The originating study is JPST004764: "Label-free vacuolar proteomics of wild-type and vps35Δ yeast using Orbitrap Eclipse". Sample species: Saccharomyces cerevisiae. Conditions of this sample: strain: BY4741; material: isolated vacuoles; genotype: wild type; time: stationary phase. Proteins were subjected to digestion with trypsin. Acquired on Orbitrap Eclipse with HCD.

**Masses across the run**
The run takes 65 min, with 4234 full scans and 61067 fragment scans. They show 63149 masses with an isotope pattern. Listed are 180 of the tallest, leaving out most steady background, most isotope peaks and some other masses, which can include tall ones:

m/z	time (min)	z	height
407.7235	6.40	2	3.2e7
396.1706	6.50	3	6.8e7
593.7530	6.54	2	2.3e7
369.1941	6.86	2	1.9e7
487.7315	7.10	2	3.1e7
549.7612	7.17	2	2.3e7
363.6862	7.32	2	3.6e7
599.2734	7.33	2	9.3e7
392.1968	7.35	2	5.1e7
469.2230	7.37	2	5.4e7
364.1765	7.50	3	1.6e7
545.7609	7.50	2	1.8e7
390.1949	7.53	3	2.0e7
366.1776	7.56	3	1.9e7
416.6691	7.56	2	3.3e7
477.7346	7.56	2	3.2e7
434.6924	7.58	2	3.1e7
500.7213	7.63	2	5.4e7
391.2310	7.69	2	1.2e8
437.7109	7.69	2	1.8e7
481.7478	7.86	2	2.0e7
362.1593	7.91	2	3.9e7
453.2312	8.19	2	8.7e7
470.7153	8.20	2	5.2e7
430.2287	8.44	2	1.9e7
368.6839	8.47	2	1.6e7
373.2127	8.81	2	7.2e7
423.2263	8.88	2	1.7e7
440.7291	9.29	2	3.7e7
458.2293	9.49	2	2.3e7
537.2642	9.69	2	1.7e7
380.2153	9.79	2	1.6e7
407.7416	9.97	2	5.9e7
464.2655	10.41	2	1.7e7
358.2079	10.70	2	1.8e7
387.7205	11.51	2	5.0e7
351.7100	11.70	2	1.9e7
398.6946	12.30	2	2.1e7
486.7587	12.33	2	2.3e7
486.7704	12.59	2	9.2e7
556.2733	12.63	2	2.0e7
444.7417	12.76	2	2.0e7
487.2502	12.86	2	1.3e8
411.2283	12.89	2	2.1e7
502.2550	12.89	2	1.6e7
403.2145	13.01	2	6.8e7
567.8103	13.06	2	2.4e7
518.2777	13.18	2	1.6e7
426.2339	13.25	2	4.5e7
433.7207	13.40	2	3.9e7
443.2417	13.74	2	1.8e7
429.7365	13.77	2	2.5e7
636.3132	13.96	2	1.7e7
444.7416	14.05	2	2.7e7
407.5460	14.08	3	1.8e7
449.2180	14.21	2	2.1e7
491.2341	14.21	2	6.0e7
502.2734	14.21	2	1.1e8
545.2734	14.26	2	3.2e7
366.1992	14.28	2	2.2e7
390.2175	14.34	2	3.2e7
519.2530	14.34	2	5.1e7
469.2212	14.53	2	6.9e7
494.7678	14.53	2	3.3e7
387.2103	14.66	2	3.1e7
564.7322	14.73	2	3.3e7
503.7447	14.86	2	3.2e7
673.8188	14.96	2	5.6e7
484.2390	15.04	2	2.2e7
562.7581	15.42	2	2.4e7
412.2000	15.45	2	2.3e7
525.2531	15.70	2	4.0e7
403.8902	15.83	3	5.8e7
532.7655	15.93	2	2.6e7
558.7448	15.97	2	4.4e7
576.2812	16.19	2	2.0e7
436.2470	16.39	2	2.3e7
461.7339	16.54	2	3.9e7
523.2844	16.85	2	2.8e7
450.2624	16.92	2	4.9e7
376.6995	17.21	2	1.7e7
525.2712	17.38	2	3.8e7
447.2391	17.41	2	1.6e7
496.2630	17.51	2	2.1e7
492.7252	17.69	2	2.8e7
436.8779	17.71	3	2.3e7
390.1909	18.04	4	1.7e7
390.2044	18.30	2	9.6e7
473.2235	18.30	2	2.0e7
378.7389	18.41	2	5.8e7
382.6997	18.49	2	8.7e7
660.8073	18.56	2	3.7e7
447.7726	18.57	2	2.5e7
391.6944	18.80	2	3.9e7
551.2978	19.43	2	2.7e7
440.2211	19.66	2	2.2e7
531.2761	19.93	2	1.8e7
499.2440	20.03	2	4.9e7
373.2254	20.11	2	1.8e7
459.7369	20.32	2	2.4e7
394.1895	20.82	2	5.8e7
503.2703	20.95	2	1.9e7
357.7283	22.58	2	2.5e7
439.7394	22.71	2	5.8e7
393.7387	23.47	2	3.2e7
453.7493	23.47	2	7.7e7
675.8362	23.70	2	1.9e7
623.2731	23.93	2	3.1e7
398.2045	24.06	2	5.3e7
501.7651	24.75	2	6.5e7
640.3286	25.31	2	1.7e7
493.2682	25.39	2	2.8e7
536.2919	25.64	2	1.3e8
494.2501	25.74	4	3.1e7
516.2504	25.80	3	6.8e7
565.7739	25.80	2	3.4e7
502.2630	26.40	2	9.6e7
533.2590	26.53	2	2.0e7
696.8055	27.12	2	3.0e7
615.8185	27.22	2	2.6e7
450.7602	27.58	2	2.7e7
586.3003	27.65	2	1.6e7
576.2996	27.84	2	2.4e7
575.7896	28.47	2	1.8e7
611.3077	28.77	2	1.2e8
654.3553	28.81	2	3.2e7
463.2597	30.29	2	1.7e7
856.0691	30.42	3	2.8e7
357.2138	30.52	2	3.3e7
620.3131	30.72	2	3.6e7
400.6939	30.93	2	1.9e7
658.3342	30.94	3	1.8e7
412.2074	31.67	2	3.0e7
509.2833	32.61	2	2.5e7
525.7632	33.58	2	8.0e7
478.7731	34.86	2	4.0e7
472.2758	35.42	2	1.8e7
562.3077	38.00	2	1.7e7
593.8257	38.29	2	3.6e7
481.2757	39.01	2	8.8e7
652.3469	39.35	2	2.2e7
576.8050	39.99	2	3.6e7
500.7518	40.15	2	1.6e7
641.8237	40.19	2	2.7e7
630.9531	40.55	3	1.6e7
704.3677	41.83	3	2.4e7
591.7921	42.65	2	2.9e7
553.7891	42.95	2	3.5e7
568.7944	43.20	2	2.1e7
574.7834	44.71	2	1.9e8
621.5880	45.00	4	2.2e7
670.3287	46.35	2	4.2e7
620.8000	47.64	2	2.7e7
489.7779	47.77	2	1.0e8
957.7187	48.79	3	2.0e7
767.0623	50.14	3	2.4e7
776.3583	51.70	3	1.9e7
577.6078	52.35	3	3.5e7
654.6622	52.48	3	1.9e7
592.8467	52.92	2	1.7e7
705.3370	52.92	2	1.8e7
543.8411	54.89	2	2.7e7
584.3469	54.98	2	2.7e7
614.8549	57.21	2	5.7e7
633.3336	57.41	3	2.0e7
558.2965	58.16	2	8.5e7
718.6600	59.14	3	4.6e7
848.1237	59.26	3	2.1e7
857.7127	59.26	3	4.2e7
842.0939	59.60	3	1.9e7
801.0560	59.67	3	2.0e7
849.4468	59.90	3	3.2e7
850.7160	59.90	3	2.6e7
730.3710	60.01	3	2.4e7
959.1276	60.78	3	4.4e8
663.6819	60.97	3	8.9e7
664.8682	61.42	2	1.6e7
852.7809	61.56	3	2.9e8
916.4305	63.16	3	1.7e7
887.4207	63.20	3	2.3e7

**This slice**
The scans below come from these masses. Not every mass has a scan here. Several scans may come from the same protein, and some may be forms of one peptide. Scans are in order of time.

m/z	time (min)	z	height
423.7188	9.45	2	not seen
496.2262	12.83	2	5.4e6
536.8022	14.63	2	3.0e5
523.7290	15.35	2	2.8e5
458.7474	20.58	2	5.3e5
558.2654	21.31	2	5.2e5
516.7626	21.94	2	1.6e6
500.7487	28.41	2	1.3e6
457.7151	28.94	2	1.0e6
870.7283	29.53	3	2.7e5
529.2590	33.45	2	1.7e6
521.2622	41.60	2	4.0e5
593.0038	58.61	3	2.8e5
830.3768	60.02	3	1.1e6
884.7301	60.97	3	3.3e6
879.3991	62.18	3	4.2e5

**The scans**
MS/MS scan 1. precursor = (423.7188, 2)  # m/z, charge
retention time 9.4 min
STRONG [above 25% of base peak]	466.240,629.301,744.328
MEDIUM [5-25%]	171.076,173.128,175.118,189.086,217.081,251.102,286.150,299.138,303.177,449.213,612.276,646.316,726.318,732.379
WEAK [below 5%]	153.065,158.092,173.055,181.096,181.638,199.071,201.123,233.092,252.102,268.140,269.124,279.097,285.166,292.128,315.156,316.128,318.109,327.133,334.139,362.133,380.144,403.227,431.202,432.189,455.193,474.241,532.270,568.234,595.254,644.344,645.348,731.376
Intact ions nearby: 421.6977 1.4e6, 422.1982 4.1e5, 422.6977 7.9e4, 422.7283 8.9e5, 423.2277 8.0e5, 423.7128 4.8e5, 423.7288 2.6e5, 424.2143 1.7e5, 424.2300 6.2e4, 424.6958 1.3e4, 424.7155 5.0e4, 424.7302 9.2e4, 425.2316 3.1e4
Likeliest peptide: SLNEVER
How sure: 0.45
Assigned peaks:
- y1-NH3, 158.092
- a2, 173.128
- y1, 175.118
- b2, 201.123
- y2-H2O, 286.150
- y3, 403.227
- y4, 532.270
- y5, 646.316

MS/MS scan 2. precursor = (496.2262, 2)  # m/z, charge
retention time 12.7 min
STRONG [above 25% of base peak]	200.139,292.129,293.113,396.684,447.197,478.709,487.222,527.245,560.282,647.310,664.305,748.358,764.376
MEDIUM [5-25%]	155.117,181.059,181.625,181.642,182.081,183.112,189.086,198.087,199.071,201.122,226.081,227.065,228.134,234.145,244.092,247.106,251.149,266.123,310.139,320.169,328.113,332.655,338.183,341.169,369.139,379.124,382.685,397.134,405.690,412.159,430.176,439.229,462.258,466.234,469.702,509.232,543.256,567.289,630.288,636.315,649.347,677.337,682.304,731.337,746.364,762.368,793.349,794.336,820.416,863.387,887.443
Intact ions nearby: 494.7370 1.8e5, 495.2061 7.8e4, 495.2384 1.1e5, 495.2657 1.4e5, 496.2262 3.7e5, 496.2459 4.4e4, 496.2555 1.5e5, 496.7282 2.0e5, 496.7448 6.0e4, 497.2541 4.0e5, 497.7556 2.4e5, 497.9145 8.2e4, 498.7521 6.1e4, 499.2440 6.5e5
Likeliest peptide: QDTSLHQY
How sure: 0.99
Assigned peaks:
- y1, 182.081
- int. SL-H2O, 183.112
- int. TS, 189.086
- int. SL, 201.122
- b2-H2O, 226.081
- b2-NH3, 227.065
- b2, 244.092
- int. LH, 251.149
- int. HQ, 266.123
- y2-H2O, 292.129
- y2-NH3, 293.113
- y2, 310.139
- int. SLH-H2O, 320.169
- b3-NH3, 328.113
- b6-H2O++, 332.655
- int. SLH, 338.183
- b7-H2O++, 396.684
- b7++, 405.690
- y3-NH3, 430.176
- int. TSLH, 439.229
- y3, 447.197
- precursor-H2O++, 487.222
- b5-H2O, 527.245
- y4-NH3, 543.256
- y4, 560.282
- y5-NH3, 630.288
- y5, 647.310
- b6-H2O, 664.305
- y6-NH3, 731.337
- y6, 748.358
- b7-NH3, 793.349
- y7, 863.387

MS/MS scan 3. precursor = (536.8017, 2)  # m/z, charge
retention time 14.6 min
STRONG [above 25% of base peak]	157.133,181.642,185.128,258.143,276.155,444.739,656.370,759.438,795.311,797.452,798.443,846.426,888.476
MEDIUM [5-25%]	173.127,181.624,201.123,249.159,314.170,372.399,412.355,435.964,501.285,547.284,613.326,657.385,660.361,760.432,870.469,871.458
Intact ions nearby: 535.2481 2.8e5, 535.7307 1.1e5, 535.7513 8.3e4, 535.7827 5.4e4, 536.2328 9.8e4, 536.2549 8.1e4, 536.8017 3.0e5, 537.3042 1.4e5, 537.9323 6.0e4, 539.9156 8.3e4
Likeliest peptide: ALEVIRDEK
How sure: 0.99
Assigned peaks:
- a2, 157.133
- b2, 185.128
- y2-H2O, 258.143
- y2, 276.155
- b3, 314.170
- y7++, 444.739
- y8++, 501.285
- y4, 547.284
- y5, 660.361
- y6, 759.438
- b7, 797.452
- y7-H2O, 870.469
- y7-NH3, 871.458
- y7, 888.476

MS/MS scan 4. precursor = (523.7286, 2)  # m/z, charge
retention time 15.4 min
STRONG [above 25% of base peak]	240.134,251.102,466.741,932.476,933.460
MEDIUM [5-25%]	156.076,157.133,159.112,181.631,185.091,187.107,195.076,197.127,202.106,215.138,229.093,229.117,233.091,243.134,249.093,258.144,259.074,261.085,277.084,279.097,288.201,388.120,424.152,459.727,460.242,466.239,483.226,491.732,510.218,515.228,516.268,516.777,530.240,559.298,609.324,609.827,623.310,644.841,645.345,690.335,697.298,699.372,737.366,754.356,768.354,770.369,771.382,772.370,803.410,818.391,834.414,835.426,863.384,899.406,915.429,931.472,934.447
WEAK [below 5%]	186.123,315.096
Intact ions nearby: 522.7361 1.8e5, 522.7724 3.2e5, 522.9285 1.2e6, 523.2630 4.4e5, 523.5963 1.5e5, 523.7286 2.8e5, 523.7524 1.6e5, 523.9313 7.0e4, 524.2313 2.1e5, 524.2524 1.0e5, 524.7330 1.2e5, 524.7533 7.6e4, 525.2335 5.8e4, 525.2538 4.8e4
Likeliest peptide: M(ox)EFIESM(ox)K
How sure: 0.90
Assigned peaks:
- a2, 249.093
- b2-H2O, 259.074
- b2, 277.084
- b3, 424.152
- precursor-CH4SO++, 491.732
- y4, 510.218
- y5, 623.310
- y6, 770.369
- y7, 899.406

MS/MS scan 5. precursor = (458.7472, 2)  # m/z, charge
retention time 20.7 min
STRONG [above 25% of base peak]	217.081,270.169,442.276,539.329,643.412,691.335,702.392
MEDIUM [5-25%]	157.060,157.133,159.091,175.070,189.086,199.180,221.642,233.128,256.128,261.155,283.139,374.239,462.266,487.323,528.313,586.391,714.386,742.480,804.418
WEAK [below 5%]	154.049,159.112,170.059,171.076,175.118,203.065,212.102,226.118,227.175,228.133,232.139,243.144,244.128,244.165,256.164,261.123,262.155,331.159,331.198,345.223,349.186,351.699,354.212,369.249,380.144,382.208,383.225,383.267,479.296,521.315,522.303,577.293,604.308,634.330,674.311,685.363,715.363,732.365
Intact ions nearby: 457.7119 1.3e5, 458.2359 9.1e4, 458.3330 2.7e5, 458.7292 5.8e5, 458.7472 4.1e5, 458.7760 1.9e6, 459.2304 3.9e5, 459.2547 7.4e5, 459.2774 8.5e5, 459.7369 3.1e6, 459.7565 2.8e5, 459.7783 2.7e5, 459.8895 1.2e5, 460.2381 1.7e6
Likeliest peptide: ALQSWSPK
How sure: 0.90
Assigned peaks:
- a2, 157.133
- imm(W), 159.091
- y2, 244.165
- y3, 331.198
- b4-H2O, 382.208
- y5, 604.308
- y6, 732.365
Probable co-eluting peptide: LLNDSLSR (2+), giving y1 175.118, b2 227.175, y4 462.266, y5 577.293, y6 691.335, y7 804.418

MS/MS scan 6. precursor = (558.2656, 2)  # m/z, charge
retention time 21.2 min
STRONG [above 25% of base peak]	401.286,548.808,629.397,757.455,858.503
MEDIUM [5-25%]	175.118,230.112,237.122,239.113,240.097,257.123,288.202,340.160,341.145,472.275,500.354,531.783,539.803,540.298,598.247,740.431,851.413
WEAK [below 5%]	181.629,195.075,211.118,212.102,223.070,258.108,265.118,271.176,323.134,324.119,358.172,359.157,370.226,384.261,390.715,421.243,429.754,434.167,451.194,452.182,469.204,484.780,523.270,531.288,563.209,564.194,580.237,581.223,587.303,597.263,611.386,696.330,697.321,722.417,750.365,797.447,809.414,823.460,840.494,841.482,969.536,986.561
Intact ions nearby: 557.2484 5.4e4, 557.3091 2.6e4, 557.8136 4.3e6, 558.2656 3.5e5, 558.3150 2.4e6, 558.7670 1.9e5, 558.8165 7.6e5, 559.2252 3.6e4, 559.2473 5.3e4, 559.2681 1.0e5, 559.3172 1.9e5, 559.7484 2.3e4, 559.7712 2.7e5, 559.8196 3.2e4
Likeliest peptide: TYTYDPVEK
How sure: 0.65
Assigned peaks:
- a2, 237.122
- b2, 265.118
- y4, 472.275
- y5, 587.303
- y6, 750.365
- y7, 851.413

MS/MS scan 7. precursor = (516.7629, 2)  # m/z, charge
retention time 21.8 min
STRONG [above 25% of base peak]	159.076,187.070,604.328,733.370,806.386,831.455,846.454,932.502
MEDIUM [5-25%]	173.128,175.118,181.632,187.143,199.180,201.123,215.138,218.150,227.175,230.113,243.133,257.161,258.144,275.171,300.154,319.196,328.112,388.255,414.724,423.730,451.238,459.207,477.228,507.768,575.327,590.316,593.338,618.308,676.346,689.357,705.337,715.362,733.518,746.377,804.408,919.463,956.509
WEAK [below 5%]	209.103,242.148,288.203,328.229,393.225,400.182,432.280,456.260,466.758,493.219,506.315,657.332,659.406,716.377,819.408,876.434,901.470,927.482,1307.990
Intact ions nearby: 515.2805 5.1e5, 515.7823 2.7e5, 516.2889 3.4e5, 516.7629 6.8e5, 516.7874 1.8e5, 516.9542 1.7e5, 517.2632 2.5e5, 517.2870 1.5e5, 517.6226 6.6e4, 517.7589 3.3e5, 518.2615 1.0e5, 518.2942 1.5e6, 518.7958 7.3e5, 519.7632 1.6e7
Likeliest peptide: DALESEIQK
How sure: 0.80
Assigned peaks:
- a2, 159.076
- b2, 187.070
- int. LE-CO, 215.138
- int. IQ, 242.148
- int. LE, 243.133
- y2-H2O, 257.161
- y2-NH3, 258.144
- y2, 275.171
- b3, 300.154
- y3, 388.255
- y7-H2O++, 414.724
- y7++, 423.730
- int. LESE, 459.207
- y5, 604.328
- y6-H2O, 715.362
- y6, 733.370
- y7, 846.454

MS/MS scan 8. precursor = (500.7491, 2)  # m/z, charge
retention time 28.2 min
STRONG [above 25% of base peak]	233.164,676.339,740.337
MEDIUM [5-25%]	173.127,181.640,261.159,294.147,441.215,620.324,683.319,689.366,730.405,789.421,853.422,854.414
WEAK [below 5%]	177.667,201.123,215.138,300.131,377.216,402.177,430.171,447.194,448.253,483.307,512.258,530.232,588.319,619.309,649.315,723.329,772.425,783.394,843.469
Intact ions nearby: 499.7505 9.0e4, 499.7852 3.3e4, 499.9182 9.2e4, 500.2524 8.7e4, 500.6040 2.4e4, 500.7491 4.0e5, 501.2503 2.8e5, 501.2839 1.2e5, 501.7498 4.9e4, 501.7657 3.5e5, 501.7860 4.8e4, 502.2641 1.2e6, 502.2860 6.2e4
Likeliest peptide: FLGGNAFM(ox)K
How sure: 0.99
Assigned peaks:
- a2, 233.164
- b2, 261.159
- y2, 294.147
- int. GGNA, 300.131
- y3-CH4SO, 377.216
- y3, 441.215
- y4-CH4SO, 448.253
- y4, 512.258
- y7-CH4SO, 676.339
- y6, 683.319
- y7, 740.337
- y8-CH4SO, 789.421
- y8, 853.422

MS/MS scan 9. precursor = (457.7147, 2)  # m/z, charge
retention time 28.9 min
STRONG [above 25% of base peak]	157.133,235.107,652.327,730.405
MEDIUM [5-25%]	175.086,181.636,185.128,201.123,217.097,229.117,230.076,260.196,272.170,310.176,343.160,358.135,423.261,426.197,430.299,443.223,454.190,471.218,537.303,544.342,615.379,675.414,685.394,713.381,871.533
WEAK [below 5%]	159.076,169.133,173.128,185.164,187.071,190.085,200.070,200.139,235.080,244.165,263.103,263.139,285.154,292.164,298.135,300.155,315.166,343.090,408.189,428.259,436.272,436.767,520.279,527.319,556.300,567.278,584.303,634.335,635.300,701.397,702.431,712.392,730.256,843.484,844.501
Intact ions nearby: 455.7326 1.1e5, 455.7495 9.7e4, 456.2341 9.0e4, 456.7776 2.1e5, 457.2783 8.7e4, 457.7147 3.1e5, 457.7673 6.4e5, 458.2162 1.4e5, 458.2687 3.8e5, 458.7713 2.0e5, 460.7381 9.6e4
Likeliest peptide: DFDNIYK
How sure: 0.95
Assigned peaks:
- a2, 235.107
- b2, 263.103
- y2-H2O, 292.164
- y2, 310.176
- int. DNI, 343.160
- y3, 423.261
- y4-NH3, 520.279
- y4, 537.303
- y5-NH3, 635.300
- y5, 652.327

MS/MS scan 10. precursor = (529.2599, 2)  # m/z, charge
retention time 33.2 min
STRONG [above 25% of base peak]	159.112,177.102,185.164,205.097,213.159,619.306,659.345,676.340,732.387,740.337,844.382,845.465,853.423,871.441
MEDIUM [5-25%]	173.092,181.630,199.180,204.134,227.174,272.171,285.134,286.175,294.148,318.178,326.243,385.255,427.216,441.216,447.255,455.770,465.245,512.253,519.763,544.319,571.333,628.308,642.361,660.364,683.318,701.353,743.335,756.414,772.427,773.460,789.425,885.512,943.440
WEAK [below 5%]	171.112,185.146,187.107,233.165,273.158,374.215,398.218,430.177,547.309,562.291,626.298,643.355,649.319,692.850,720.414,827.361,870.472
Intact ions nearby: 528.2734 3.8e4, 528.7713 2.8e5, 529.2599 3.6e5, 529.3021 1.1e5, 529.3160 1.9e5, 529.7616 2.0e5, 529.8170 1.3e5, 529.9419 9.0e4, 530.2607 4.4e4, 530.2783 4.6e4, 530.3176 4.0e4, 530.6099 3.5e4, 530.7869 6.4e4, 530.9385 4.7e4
Against scan 8, this peptide measures about 57.02 Da heavier. The peaks in common include scan 8's y2, y3, y4, y6, y7 and y8. Shifted by that mass: scan 8's b2 to 318.178 (b3 here).
Likeliest peptide: GFLGGNAFM(ox)K
How sure: 0.99
Assigned peaks:
- a2, 177.102
- b2, 205.097
- y2, 294.148
- b3, 318.178
- y8++, 427.216
- y3, 441.216
- y4, 512.253
- y5, 626.298
- y7-CH4SO, 676.340
- y6, 683.318
- y7, 740.337
- y8-CH4SO, 789.425
- y8, 853.423

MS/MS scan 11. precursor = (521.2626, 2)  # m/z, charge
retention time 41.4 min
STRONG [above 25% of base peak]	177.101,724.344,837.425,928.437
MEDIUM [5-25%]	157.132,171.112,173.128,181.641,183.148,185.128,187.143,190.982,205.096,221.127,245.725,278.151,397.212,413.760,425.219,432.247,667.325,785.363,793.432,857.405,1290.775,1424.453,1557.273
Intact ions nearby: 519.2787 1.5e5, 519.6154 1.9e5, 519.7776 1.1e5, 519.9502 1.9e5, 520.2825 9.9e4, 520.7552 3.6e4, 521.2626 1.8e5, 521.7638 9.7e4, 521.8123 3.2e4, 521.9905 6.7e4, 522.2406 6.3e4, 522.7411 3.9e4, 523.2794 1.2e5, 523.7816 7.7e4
Against scan 10, this peptide measures about 15.99 Da lighter. The peaks in common include scan 10's b2. Moved by the same mass: that scan's y2 to 278.151, y3 to 425.219, y6 to 667.325, y7 to 724.344, y8 to 837.425.
Likeliest peptide: GFLGGNAFMK
How sure: 0.99
Assigned peaks:
- int. LG, 171.112
- a2, 177.101
- b2, 205.096
- y2, 278.151
- y3, 425.219
- y6, 667.325
- y7, 724.344
- y8, 837.425

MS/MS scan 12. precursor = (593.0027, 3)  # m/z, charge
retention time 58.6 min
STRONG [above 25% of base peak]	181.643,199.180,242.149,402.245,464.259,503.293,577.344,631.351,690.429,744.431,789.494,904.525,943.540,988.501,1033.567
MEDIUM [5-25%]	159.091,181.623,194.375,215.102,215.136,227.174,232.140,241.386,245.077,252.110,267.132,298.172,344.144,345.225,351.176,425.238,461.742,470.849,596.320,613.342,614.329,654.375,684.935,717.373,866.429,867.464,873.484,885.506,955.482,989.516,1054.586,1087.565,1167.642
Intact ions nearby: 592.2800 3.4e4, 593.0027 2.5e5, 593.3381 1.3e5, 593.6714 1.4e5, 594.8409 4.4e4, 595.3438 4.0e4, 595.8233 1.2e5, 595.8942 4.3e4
Likeliest peptide: HNVLLIVDEIQTGIGR
How sure: 0.99
Assigned peaks:
- int. LL-CO, 199.180
- int. VD, 215.102
- int. LL, 227.174
- y2, 232.140
- int. IQ, 242.149
- int. DE, 245.077
- b2, 252.110
- int. VDE, 344.144
- y3, 345.225
- b3, 351.176
- y4, 402.245
- b4, 464.259
- y5, 503.293
- b5, 577.344
- y6-H2O, 613.342
- y6-NH3, 614.329
- y6, 631.351
- b6, 690.429
- y7, 744.431
- b7, 789.494
- y8, 873.484
- b8, 904.525
- y9, 988.501
- b9, 1033.567
- y10, 1087.565

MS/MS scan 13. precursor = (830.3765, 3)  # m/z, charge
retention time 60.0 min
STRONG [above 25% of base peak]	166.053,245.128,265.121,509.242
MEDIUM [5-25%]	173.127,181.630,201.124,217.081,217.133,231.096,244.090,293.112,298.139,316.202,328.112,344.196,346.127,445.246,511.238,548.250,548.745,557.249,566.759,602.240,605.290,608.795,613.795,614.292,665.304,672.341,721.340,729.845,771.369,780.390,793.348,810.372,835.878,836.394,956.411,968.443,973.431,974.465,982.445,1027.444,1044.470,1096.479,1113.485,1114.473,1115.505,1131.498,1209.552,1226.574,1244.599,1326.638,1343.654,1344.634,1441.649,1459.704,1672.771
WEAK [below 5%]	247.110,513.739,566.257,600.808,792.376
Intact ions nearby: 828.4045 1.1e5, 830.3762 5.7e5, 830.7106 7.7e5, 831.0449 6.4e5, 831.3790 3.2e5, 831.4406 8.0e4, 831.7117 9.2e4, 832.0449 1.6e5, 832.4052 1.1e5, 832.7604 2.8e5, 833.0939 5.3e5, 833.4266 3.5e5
Likeliest peptide: QDTSLHQYASLVDTEYEPFVM(ox)
How sure: 0.99
Assigned peaks:
- y1, 166.053
- y2-CH4SO, 201.124
- int. DT, 217.081
- int. PF-CO, 217.133
- int. TE, 231.096
- b2, 244.090
- int. PF, 245.128
- y2-H2O, 247.110
- y2, 265.121
- int. EY, 293.112
- b3-NH3, 328.112
- int. PFV, 344.196
- y4-CH4SO, 445.246
- y4, 509.242
- b9-H2O++, 513.739
- b10-H2O++, 557.249
- b10++, 566.257
- b11-H2O++, 613.795
- b13++, 729.845
- b14-H2O++, 771.369
- b7-NH3, 793.348
- b7, 810.372
- b15-H2O++, 835.878
- b8-NH3, 956.411
- b8, 973.431
- b9-NH3, 1027.444
- b9, 1044.470
- b10-H2O, 1113.485
- b10-NH3, 1114.473
- b10, 1131.498
- b11-H2O, 1226.574
- b11, 1244.599
- b12-NH3, 1326.638
- b12, 1343.654
- b13-NH3, 1441.649

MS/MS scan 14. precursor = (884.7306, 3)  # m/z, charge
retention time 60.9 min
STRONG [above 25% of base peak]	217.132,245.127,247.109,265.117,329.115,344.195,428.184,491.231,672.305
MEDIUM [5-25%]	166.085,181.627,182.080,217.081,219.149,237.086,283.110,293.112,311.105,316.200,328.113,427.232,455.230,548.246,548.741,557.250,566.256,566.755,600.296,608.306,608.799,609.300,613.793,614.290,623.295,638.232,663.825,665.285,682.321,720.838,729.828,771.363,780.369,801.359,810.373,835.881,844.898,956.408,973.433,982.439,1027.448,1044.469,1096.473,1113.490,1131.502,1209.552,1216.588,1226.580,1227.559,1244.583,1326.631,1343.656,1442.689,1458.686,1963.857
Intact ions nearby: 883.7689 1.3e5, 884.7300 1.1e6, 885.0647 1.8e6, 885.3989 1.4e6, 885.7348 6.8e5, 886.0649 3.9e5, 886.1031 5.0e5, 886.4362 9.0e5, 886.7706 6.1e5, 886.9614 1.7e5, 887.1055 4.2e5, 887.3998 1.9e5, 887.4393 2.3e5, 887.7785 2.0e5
Relative to scan 13, this peptide measures about 163.06 Da heavier. The peaks in common include that scan's b7, b8, b9, b10, b10++, b11 and b12. Moved by the same mass: that scan's y1 to 329.115 (y2 here), y2 to 428.184 (y3 here), y4 to 672.305 (y5 here).
Likeliest peptide: QDTSLHQYASLVDTEYEPFVM(ox)Y
How sure: 0.99
Assigned peaks:
- y1, 182.080
- int. DT, 217.081
- int. PF-CO, 217.132
- int. PF, 245.127
- int. VM(ox), 247.109
- y2-CH4SO, 265.117
- int. EY, 293.112
- y2-H2O, 311.105
- b3-NH3, 328.113
- y2, 329.115
- int. PFV, 344.195
- y3, 428.184
- int. PFVM(ox), 491.231
- b10-H2O++, 557.250
- b10++, 566.256
- b10++ iso1, 566.755
- y5-CH4SO, 608.306
- b11-H2O++, 613.793
- b11-NH3++, 614.290
- b12-NH3++, 663.825
- b6-NH3, 665.285
- y5, 672.305
- b6, 682.321
- b13-H2O++, 720.838
- b14-H2O++, 771.363
- b14++, 780.369
- b7, 810.373
- b15-H2O++, 835.881
- b15++, 844.898
- b8-NH3, 956.408
- b8, 973.433
- b17-NH3++, 982.439
- b9-NH3, 1027.448
- b9, 1044.469
- b10-H2O, 1113.490
- b10, 1131.502
- a11, 1216.588
- b11-H2O, 1226.580
- b11-NH3, 1227.559
- b11, 1244.583
- b12-NH3, 1326.631
- b12, 1343.656
- b13, 1458.686
- b17-NH3, 1963.857

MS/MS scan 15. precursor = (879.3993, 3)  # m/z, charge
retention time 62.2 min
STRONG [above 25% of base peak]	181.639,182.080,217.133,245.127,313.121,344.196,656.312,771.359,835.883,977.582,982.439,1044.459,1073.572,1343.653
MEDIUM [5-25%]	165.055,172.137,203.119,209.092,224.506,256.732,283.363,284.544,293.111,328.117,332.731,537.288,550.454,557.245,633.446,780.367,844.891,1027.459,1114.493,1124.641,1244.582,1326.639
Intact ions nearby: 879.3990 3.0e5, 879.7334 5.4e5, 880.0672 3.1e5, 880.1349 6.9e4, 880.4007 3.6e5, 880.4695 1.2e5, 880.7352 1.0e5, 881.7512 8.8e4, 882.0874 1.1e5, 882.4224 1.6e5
Compared with scan 14, this peptide measures about 15.99 Da lighter. The peaks in common include scan 14's b9, b11, b12, b14++, b15++ and y1. Shifted by that mass: scan 14's y2 to 313.121, y5 to 656.312.
Likeliest peptide: QDTSLHQYASLVDTEYEPFVMY
How sure: 0.90
Assigned peaks:
- y1, 182.080
- int. PF-CO, 217.133
- int. PF, 245.127
- int. EY, 293.111
- y2, 313.121
- b3-NH3, 328.117
- int. PFV, 344.196
- b10-H2O++, 557.245
- y5, 656.312
- b14-H2O++, 771.359
- b14++, 780.367
- b15-H2O++, 835.883
- b15++, 844.891
- b17-NH3++, 982.439
- b9-NH3, 1027.459
- b9, 1044.459
- b11, 1244.582
- b12-NH3, 1326.639
- b12, 1343.653

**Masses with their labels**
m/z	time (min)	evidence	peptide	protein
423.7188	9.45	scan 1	SLNEVER (only a guess)	SRP102, if the peptide is right
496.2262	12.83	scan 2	QDTSLHQY	VMA5
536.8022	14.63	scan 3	ALEVIRDEK	CAR2
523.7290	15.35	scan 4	M(ox)EFIESM(ox)K	DOP1
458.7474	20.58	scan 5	ALQSWSPK	DOP1
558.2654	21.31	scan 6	TYTYDPVEK (uncertain)	PMI40, if the peptide is right
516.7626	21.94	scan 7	DALESEIQK (uncertain)	SRP102, if the peptide is right
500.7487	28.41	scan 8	FLGGNAFM(ox)K	VMA5
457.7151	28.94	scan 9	DFDNIYK	DOP1
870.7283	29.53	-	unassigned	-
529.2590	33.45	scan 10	GFLGGNAFM(ox)K	VMA5
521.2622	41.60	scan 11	GFLGGNAFMK	VMA5
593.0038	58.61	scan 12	HNVLLIVDEIQTGIGR	CAR2
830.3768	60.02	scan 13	QDTSLHQYASLVDTEYEPFVM(ox)	VMA5
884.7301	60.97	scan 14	QDTSLHQYASLVDTEYEPFVM(ox)Y	VMA5
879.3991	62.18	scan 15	QDTSLHQYASLVDTEYEPFVMY	VMA5

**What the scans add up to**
- Scans 2, 8, 10, 11, 13, 14 and 15: 5 peptides of V-type proton ATPase subunit C (VMA5, P31412). These scans cover residues 349-358 and 367-388 of its 392 residues.
- Scans 3 and 12: 2 peptides of Ornithine aminotransferase (CAR2, P07991). These scans cover residues 234-249 and 316-324 of its 424 residues.
- Scans 4, 5 and 9: 3 peptides of Protein DOP1 (DOP1, Q03921). These scans cover residues 54-61, 517-523 and 689-696 of its 1698 residues.